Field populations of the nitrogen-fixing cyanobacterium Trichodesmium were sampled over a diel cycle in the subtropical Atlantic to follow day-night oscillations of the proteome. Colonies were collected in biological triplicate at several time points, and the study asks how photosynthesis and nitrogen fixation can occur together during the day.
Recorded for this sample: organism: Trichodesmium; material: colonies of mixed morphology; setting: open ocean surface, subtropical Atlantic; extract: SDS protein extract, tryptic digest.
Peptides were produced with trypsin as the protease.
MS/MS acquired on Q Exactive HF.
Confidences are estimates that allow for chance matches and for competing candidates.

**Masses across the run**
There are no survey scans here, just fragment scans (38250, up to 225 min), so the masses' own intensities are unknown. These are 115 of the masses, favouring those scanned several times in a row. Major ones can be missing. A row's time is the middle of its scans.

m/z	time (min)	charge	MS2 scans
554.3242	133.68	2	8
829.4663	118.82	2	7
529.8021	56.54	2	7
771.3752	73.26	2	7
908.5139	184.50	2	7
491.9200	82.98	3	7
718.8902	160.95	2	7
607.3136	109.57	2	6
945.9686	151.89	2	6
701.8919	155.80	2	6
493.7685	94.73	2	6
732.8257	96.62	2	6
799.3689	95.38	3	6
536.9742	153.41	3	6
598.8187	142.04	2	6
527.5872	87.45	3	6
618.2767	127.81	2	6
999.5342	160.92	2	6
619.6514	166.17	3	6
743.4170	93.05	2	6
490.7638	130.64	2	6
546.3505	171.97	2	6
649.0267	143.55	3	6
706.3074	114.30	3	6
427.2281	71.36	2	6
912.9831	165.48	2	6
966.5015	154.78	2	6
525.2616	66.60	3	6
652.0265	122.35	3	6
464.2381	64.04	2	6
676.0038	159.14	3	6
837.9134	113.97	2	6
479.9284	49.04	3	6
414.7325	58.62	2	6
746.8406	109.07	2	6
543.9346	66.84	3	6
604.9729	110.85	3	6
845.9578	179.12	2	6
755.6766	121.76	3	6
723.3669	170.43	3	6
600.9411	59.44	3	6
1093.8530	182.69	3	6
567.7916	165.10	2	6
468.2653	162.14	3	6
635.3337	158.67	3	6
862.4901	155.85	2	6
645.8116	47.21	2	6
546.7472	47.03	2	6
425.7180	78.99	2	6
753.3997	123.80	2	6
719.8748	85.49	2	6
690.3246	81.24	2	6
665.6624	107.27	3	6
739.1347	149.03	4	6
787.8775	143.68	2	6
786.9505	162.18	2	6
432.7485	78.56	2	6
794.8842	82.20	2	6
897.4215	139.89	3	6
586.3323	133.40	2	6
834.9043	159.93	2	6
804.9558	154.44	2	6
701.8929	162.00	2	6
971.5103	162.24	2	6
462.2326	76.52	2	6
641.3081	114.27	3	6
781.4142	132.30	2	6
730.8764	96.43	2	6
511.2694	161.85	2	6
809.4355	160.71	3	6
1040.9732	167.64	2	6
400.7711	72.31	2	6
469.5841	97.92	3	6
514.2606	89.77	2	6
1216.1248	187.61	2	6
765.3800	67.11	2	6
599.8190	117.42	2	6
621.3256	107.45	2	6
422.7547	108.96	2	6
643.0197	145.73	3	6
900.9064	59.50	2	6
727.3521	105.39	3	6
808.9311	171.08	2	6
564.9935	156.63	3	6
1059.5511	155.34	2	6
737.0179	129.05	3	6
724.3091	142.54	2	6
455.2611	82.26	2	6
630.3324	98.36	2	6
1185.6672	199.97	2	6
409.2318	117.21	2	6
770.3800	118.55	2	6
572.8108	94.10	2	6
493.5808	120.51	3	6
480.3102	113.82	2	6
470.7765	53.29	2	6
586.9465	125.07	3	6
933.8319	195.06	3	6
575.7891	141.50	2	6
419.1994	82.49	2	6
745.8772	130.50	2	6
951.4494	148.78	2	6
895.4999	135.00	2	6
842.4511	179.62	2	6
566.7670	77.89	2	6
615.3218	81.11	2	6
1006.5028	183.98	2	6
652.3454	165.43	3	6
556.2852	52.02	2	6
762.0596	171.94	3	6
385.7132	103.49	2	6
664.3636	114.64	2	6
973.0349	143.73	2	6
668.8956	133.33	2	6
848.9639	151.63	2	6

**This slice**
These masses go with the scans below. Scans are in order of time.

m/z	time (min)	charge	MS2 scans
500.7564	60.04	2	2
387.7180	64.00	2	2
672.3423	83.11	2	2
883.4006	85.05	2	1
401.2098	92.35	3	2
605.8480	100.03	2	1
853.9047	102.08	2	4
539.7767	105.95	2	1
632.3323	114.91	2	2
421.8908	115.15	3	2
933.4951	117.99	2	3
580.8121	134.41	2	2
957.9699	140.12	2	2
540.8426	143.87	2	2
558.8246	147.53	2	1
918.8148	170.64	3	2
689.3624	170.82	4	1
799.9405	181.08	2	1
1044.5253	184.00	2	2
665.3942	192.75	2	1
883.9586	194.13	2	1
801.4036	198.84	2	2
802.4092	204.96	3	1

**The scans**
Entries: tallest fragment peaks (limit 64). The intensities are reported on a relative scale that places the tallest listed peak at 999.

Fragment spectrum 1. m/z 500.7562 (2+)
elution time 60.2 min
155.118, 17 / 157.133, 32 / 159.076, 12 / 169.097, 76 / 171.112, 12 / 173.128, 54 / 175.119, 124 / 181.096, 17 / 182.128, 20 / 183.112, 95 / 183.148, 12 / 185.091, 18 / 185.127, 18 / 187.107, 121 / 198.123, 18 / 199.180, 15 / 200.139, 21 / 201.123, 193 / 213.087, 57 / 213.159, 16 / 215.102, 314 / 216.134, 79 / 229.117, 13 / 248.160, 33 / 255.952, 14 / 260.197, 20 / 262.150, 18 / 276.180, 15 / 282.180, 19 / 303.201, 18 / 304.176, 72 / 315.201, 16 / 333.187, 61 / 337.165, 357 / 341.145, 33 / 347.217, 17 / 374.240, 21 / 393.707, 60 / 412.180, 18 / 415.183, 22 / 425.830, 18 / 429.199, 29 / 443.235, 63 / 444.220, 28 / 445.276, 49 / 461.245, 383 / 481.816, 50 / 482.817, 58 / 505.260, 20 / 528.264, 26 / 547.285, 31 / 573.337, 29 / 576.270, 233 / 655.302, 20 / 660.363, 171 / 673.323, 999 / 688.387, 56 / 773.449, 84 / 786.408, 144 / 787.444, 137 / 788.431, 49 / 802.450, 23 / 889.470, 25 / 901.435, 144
Ion assignments:
mz,ion
175.119,y1 +R
262.150,y2 +S
333.187,y3 +A
461.245,y4 +Q
576.270,y5 +D
673.323,y6 +P
337.165,y6++
786.408,y7 +L
393.707,y7++
901.435,y8 +D
215.102,b2 +VD
443.235,y4-H2O
444.220,y4-NH3
187.107,a2
159.076,internal-AS
185.091,internal-PD-CO
201.123,internal-DL-CO
213.087,internal-PD
229.117,internal-DL
341.145,internal-PDQ
412.180,internal-PDQA
Peptide candidates:
- VDLPDQASR | 0.99

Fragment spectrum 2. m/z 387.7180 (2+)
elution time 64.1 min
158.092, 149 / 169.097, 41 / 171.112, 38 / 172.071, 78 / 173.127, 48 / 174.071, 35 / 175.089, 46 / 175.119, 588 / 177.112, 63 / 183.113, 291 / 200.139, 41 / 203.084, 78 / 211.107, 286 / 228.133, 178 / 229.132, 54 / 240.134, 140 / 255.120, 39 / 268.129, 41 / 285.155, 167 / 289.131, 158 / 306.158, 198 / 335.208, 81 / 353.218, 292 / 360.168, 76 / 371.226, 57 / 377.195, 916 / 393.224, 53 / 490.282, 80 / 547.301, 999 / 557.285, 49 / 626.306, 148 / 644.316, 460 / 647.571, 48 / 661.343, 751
Ion assignments:
mz,ion
175.119,y1 +R
306.158,y2 +M
377.195,y3 +A
490.282,y4 +I
547.301,y5 +G
661.343,y6 +N
228.133,b2 +LN
285.155,b3 +G
158.092,y1-NH3
289.131,y2-NH3
360.168,y3-NH3
644.316,y6-NH3
211.107,b2-NH3
268.129,b3-NH3
200.139,a2
171.112,internal-GI
172.071,internal-NG
175.089,internal-AM-CO
203.084,internal-AM
Peptide candidates:
- LNGIAMR | 0.99

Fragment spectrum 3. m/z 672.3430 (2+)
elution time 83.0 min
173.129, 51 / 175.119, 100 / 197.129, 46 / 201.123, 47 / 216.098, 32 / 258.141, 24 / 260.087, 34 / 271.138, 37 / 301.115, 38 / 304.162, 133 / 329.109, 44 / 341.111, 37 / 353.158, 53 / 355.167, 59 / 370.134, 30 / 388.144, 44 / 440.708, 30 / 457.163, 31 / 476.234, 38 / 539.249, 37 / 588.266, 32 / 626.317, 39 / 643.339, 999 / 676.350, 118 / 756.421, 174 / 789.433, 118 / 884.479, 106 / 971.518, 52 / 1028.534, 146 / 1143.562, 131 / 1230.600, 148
Ion assignments:
mz,ion
175.119,y1 +R
304.162,y2 +Q[+0.9840]
643.339,y5 +PIE
756.421,y6 +I
884.479,y7 +Q
971.518,y8 +S
1028.534,y9 +G
1143.562,y10 +D
1230.600,y11 +S
201.123,b2 +IS
588.266,b6
626.317,y5-NH3
173.129,a2
216.098,internal-SQ
260.087,internal-SDG
388.144,internal-DGSQ
Peptide candidates:
- ISDGSQIPIEQ[+0.9840]R | 0.98

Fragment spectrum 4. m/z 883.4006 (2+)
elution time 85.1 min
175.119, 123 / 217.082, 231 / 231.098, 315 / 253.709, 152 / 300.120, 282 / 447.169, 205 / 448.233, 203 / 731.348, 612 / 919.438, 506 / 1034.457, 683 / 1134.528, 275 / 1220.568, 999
Ion assignments:
mz,ion
175.119,y1 +R
448.233,y3 +C[+71.0371]V
731.348,y6 +PAD
919.438,y8 +ST
1034.457,y9 +D
1220.568,y11 +SV
217.082,b2 +SE
447.169,b4 +TE
300.120,b3-H2O
231.098,internal-ET
Peptide candidates:
- SETEVSVDSTPADC[+71.0371]VR | 0.75

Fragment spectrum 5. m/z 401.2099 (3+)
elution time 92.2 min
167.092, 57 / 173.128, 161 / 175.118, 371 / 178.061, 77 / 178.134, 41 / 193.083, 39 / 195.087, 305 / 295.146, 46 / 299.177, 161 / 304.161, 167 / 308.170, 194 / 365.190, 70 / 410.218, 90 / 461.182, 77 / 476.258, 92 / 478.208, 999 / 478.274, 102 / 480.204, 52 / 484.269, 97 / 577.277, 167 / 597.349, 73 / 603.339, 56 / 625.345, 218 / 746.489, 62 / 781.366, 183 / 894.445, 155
Ion assignments:
mz,ion
175.118,y1 +R
304.161,y2 +E
478.208,y3 +C[+71.0371]
577.277,y4 +V
781.366,y6 +GF
894.445,y7 +L
308.170,b3 +IGH
478.274,b5 +LG
625.345,b6 +F
461.182,y3-NH3
597.349,a6
167.092,internal-GH-CO
195.087,internal-GH
365.190,internal-GHLG
Peptide candidates:
- IGHLGFVC[+71.0371]ER | 0.90

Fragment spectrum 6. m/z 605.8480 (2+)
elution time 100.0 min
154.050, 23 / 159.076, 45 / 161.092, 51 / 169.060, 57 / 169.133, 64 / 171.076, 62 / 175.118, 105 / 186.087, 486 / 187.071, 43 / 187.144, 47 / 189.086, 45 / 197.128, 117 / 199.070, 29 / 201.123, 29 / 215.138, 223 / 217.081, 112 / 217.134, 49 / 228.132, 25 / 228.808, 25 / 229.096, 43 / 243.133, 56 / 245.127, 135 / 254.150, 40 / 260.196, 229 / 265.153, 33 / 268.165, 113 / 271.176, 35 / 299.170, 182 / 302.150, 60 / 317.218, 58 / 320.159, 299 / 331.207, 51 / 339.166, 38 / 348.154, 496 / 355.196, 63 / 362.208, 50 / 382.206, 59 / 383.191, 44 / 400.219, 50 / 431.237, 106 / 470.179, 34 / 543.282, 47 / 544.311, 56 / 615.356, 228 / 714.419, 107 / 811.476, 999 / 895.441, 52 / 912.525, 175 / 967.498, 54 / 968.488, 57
Ion assignments:
mz,ion
175.118,y1 +R
431.237,y4 +AQG
615.356,y6 +AI
714.419,y7 +V
811.476,y8 +P
912.525,y9 +T
186.087,b2 +AN
299.170,b3 +L
400.219,b4 +T
169.060,b2-NH3
382.206,b4-H2O
383.191,b4-NH3
271.176,a3
169.133,internal-PV-CO
187.144,internal-LT-CO
197.128,internal-PV
215.138,internal-LT
228.132,internal-NL
268.165,internal-PVA
Peptide candidates:
- ANLTPVAIAQGR | 0.99

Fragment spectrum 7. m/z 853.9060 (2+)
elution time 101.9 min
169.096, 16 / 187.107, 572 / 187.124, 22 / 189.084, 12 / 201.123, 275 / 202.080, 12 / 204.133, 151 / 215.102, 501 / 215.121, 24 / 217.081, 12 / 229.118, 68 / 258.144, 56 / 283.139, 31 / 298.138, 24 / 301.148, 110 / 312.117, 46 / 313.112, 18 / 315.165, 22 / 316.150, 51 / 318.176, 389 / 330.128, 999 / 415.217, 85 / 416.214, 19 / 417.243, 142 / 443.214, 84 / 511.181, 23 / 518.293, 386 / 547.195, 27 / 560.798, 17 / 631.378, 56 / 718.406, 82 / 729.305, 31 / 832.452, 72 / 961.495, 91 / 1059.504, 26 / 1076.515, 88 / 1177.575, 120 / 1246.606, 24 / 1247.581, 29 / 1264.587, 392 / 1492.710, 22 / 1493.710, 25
Ion assignments:
mz,ion
204.133,y2 +GK
318.176,y3 +N
417.243,y4 +V
518.293,y5 +T
631.378,y6 +I
718.406,y7 +S
832.452,y8 +N
961.495,y9 +E
1076.515,y10 +D
1177.575,y11 +T
1264.587,y12 +S
1492.710,y14 +DI
215.102,b2 +DV
330.128,b3 +D
443.214,b4 +I
301.148,y3-NH3
1059.504,y10-NH3
1246.606,y12-H2O
1247.581,y12-NH3
312.117,b3-H2O
187.107,a2
415.217,a4
201.123,internal-IS
202.080,internal-NS
217.081,internal-TD
229.118,internal-DI
298.138,internal-DIS-H2O
315.165,internal-NSI
316.150,internal-DIS
416.214,internal-NSIT
1493.710,y14 iso1
Peptide candidates:
- DVDISTDENSITVNGK | 0.99

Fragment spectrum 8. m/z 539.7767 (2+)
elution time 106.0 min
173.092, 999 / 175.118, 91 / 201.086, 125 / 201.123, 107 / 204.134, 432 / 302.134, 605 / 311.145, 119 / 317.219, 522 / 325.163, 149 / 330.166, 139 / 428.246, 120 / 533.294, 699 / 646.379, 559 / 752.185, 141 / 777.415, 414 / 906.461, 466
Ion assignments:
mz,ion
204.134,y2 +GK
317.219,y3 +L
533.294,y5 +SE
646.379,y6 +L
777.415,y7 +M
906.461,y8 +E
173.092,b2 +TA
302.134,b3 +E
428.246,y4-H2O
201.086,internal-AE
201.123,internal-LS
330.166,internal-LSE
Peptide candidates:
- TAEMLSELGK | 0.99

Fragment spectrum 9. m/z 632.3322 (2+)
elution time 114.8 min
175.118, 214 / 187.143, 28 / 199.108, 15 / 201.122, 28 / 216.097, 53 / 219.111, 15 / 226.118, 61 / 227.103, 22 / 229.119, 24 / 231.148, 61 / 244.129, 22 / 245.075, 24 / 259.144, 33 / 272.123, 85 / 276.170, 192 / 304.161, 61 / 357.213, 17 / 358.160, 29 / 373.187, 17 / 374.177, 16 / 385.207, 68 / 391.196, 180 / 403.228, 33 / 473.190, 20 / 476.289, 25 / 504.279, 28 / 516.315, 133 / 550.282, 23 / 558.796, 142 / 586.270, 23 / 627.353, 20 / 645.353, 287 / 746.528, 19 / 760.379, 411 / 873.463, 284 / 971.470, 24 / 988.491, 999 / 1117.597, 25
Ion assignments:
mz,ion
175.118,y1 +R
304.161,y2 +E
403.228,y3 +V
516.315,y4 +L
645.353,y5 +E
760.379,y6 +D
873.463,y7 +I
988.491,y8 +D
558.796,y9++ +K
276.170,b2 +FK
391.196,b3 +D
504.279,b4 +I
971.470,y8-NH3
550.282,y9-NH3++
259.144,b2-NH3
373.187,b3-H2O
201.122,internal-DI-CO
229.119,internal-DI
244.129,internal-KD
245.075,internal-DE
357.213,internal-KDI
358.160,internal-IDE
Peptide candidates:
- FKDIDELVER | 0.99

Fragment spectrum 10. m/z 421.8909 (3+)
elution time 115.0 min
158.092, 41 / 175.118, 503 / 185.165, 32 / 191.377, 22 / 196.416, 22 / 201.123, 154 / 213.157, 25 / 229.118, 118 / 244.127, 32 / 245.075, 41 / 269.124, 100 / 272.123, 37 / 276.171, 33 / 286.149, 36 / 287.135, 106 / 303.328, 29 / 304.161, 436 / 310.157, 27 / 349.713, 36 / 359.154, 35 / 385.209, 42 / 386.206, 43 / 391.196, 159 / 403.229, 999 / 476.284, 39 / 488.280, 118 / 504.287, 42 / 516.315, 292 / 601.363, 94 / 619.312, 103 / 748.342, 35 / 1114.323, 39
The same neutral mass as scan 9, in a different charge state and at about the same time. The peaks in common include scan 9's b2, b3, b4, y1, y2, y3 and y4.
Ion assignments:
mz,ion
175.118,y1 +R
304.161,y2 +E
403.229,y3 +V
516.315,y4 +L
276.171,b2 +FK
391.196,b3 +D
504.287,b4 +I
619.312,b5 +D
310.157,b5++
748.342,b6 +E
158.092,y1-NH3
286.149,y2-H2O
287.135,y2-NH3
386.206,y3-NH3
244.127,b4-NH3++
476.284,a4
201.123,internal-DI-CO
229.118,internal-DI
245.075,internal-DE
Peptide candidates:
- FKDIDELVER | 0.99

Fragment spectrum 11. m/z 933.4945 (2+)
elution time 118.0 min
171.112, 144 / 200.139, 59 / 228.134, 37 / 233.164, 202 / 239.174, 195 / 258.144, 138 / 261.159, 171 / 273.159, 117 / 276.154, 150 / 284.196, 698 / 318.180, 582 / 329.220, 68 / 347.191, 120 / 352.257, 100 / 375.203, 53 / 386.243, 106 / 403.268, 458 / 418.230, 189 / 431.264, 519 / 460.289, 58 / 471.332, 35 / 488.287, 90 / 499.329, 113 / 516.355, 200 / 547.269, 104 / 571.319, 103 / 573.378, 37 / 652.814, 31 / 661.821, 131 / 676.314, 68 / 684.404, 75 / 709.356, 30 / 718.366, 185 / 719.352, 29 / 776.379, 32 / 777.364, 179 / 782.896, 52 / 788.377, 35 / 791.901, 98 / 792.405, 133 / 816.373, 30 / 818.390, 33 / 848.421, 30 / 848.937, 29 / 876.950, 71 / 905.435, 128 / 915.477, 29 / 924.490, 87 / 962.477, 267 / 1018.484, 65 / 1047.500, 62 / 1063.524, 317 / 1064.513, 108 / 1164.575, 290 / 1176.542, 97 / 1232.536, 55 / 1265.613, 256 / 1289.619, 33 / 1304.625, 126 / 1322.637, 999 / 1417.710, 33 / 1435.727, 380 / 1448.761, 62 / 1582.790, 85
Ion assignments: -
Peptide candidates: not identified

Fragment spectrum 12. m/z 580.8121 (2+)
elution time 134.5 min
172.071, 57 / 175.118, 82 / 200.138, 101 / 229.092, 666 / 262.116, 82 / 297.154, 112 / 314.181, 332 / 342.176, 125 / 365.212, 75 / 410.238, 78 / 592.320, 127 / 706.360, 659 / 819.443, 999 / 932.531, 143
Ion assignments:
mz,ion
175.118,y1 +R
592.320,y5
706.360,y6 +N
819.443,y7 +L
932.531,y8 +I
229.092,b3 +GGN
342.176,b4 +I
314.181,y3-NH3
172.071,internal-GN
262.116,internal-NF
Peptide candidates:
- GGNILNFNVGR | 0.99

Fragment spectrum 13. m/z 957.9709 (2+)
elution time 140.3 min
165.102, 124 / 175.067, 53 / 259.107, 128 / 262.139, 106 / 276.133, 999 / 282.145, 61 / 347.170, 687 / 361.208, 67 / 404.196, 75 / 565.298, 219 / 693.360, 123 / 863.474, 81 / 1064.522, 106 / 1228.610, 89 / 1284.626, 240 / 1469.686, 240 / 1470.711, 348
Ion assignments:
mz,ion
262.139,y2 +DK
361.208,y3 +V
565.298,y5 +GF
693.360,y6 +Q
863.474,y8 +GL
1064.522,y10 +NS
1284.626,y12 +GY
1469.686,y14 +GQ
276.133,b2 +FQ
347.170,b3 +A
259.107,b2-NH3
Peptide candidates:
- FQAVGQGYNSGLQGFVDK | 0.99

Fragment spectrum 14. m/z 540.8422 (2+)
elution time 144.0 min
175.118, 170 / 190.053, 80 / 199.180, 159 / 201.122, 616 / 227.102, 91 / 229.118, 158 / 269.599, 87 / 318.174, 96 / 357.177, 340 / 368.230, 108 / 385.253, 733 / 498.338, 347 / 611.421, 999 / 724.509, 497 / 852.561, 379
Ion assignments:
mz,ion
175.118,y1 +R
385.253,y3 +LP
498.338,y4 +I
611.421,y5 +L
724.509,y6 +L
852.561,y7 +Q
229.118,b2 +VE
357.177,b3 +Q
368.230,y3-NH3
201.122,a2
Peptide candidates:
- VEQLLILPR | 0.65
- VQELLILPR | 0.10

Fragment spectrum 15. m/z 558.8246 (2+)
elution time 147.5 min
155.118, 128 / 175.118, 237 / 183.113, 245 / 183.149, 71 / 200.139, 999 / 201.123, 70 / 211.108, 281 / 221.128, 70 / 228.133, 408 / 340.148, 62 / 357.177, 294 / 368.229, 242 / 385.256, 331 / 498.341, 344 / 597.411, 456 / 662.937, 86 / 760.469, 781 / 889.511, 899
Ion assignments:
mz,ion
175.118,y1 +R
385.256,y3 +PI
498.341,y4 +L
597.411,y5 +V
760.469,y6 +Y
889.511,y7 +E
228.133,b2 +NL
357.177,b3 +E
368.229,y3-NH3
211.108,b2-NH3
340.148,b3-NH3
200.139,a2
Peptide candidates:
- NLEYVLPIR | 0.99

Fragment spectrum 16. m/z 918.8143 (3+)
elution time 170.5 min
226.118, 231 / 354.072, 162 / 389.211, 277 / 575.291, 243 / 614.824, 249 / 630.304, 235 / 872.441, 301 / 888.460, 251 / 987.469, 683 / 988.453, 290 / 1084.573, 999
Ion assignments: -
Peptide candidates: unidentified

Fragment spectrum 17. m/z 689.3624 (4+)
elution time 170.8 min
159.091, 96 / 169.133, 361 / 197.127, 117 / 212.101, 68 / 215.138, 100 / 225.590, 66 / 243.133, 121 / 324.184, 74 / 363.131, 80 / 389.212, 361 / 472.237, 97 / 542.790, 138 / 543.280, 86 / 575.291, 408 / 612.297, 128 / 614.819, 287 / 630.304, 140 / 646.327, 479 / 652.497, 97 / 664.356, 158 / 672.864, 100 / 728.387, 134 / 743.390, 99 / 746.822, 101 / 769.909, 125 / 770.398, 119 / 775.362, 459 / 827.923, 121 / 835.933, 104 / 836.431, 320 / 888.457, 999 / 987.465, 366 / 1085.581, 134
Ion assignments:
mz,ion
389.212,y4
575.291,y5 +W
646.327,y6 +A
775.362,y7 +E
888.457,y8 +L
542.790,y10++ +PV
472.237,b4
543.280,b5 +A
630.304,b6 +S
743.390,b7 +L
987.465,b9 +ED
614.819,b11++ +KI
664.356,b12++ +V
728.387,b13++ +Q
835.933,b15++ +TN
612.297,b6-H2O
769.909,b14-H2O++
770.398,b14-NH3++
169.133,internal-PV-CO
197.127,internal-PV
212.101,internal-NP
215.138,internal-LE-CO
243.133,internal-LE
159.091,imm(W)
Peptide candidates:
- KE[+14.0157]GE[+14.0157]ASLEDKIVQTNPVLEAWGNAK | 0.55
- K[+14.0157]E[+14.0157]GEASLEDKIVQTNPVLEAWGNAK | 0.15
- K[+14.0157]EGE[+14.0157]ASLEDKIVQTNPVLEAWGNAK | 0.15

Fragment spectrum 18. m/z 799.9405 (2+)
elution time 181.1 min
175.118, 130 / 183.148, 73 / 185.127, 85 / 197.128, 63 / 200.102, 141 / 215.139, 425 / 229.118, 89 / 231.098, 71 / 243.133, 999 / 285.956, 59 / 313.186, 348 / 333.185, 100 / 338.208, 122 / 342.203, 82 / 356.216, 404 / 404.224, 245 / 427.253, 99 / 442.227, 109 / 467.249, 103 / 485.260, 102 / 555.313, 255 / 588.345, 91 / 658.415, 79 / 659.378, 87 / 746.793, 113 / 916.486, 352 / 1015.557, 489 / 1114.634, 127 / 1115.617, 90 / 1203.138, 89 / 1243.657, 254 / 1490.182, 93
Ion assignments:
mz,ion
175.118,y1 +R
333.185,y3 +SA
404.224,y4 +A
588.345,y6 +AI
659.378,y7 +A
916.486,y9 +EQ
1015.557,y10 +V
1243.657,y12 +EV
243.133,b2 +EI
356.216,b3 +I
485.260,b4 +E
338.208,b3-H2O
467.249,b4-H2O
215.139,a2
185.127,internal-AI
200.102,internal-QA
229.118,internal-EV
342.203,internal-IEV
Peptide candidates:
- EIIEVVEQAAIASAR | 0.99

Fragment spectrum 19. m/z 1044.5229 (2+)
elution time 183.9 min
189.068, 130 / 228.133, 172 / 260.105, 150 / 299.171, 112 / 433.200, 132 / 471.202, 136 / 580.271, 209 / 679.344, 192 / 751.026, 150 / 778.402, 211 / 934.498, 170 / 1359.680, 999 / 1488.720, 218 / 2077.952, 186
Ion assignments:
mz,ion
433.200,y4
580.271,y5 +F
679.344,y6 +V
778.402,y7 +V
934.498,y9 +GV
1359.680,y13
1488.720,y14 +E
189.068,b2 +GM
260.105,b3 +A
228.133,internal-LN
299.171,internal-ALN
Peptide candidates:
- GMALNLEPDNVGVVVFGNDK | 0.90

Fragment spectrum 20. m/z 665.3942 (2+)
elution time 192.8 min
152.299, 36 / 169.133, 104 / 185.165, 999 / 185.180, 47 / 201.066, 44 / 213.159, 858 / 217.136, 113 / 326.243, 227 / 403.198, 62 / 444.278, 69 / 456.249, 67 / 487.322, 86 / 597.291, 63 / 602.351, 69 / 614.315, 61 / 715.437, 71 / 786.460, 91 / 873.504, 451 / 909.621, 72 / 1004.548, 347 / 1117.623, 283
Ion assignments:
mz,ion
487.322,y4
602.351,y5 +D
715.437,y6 +I
873.504,y8 +SA
1004.548,y9 +M
1117.623,y10 +I
213.159,b2 +VI
326.243,b3 +I
185.165,a2
403.198,internal-IMSA
Peptide candidates:
- VIIMSAIDNLIK | 0.99

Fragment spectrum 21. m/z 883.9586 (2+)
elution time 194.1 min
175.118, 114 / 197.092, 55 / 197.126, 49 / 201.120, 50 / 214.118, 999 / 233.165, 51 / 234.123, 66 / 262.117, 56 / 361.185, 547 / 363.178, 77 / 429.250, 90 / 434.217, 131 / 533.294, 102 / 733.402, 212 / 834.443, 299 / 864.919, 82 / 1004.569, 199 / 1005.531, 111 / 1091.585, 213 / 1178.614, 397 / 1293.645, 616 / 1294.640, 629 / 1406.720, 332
Ion assignments:
mz,ion
175.118,y1 +R
363.178,y3 +GM
434.217,y4 +A
533.294,y5 +V
733.402,y7 +SL
834.443,y8 +T
1004.569,y10 +GL
1091.585,y11 +S
1178.614,y12 +S
1293.645,y13 +D
1406.720,y14 +I
214.118,b2 +VN
361.185,b3 +F
197.092,b2-NH3
234.123,internal-NF-CO
262.117,internal-NF
1294.640,y13 iso1
Peptide candidates:
- VNFIDSSGLTSLVAGMR | 0.99

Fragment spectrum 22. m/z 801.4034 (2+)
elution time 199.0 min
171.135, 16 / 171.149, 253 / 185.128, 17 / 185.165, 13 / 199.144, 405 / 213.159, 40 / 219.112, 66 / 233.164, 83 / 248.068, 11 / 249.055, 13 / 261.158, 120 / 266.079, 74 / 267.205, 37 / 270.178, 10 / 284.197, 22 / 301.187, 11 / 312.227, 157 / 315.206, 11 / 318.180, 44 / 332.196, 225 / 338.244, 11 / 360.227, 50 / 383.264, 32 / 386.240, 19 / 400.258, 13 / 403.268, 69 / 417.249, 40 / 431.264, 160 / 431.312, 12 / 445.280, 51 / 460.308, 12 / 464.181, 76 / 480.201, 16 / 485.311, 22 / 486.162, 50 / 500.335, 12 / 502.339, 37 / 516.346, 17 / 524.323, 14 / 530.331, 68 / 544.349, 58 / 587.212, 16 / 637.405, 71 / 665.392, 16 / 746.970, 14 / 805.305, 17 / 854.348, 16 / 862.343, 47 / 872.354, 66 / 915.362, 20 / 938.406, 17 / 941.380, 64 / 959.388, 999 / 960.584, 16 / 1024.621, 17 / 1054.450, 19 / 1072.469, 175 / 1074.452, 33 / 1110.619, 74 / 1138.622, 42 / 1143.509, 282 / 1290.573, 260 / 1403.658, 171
Ion assignments: -
Peptide candidates: unidentified

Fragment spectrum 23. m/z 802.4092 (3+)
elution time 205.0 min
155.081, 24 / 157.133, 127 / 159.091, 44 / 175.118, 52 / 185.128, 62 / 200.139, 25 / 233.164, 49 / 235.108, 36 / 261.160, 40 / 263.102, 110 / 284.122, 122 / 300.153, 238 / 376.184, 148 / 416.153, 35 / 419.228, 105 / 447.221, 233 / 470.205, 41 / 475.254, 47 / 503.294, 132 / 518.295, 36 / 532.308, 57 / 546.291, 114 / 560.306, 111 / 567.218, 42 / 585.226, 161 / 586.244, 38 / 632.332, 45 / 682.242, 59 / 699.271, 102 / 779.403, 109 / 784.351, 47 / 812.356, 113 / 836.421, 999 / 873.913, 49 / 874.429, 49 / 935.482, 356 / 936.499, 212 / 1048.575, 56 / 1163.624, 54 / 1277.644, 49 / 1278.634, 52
Ion assignments:
mz,ion
175.118,y1 +R
503.294,y4 +NTI
632.332,y5 +E
779.403,y6 +F
836.421,y7 +G
935.482,y8 +V
1048.575,y9 +L
1277.644,y11 +DN
873.913,y15++
185.128,b2 +AL
300.153,b3 +D
447.221,b4 +F
560.306,b5 +I
157.133,a2
419.228,a4
532.308,a5
155.081,internal-PG
233.164,internal-FI-CO
235.108,internal-DF-CO
261.160,internal-FI
263.102,internal-DF
284.122,internal-PGE
376.184,internal-LDF
416.153,internal-WDN
475.254,internal-DFIV
585.226,internal-PGEWD
699.271,internal-PGEWDN
159.091,imm(W)
Peptide candidates:
- ALDFIVPGEWDNLVGFENTIR | 0.99

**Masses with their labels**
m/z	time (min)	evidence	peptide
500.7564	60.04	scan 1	VDLPDQASR
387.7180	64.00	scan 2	LNGIAMR
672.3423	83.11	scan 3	ISDGSQIPIEQ[+0.9840]R
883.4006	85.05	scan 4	SETEVSVDSTPADC[+71.0371]VR (uncertain)
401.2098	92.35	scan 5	IGHLGFVC[+71.0371]ER
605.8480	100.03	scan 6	ANLTPVAIAQGR
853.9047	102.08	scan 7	DVDISTDENSITVNGK
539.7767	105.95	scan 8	TAEMLSELGK
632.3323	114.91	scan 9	FKDIDELVER
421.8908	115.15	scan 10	FKDIDELVER
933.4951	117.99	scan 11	unlabelled
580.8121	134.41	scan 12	GGNILNFNVGR
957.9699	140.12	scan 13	FQAVGQGYNSGLQGFVDK
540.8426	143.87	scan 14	VEQLLILPR (uncertain)
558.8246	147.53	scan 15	NLEYVLPIR
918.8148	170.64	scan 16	unlabelled
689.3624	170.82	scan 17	KE[+14.0157]GE[+14.0157]ASLEDKIVQTNPVLEAWGNAK (site uncertain)
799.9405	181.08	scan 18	EIIEVVEQAAIASAR
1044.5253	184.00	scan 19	GMALNLEPDNVGVVVFGNDK
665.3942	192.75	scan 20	VIIMSAIDNLIK
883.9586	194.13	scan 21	VNFIDSSGLTSLVAGMR
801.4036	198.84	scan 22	unlabelled
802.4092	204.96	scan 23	ALDFIVPGEWDNLVGFENTIR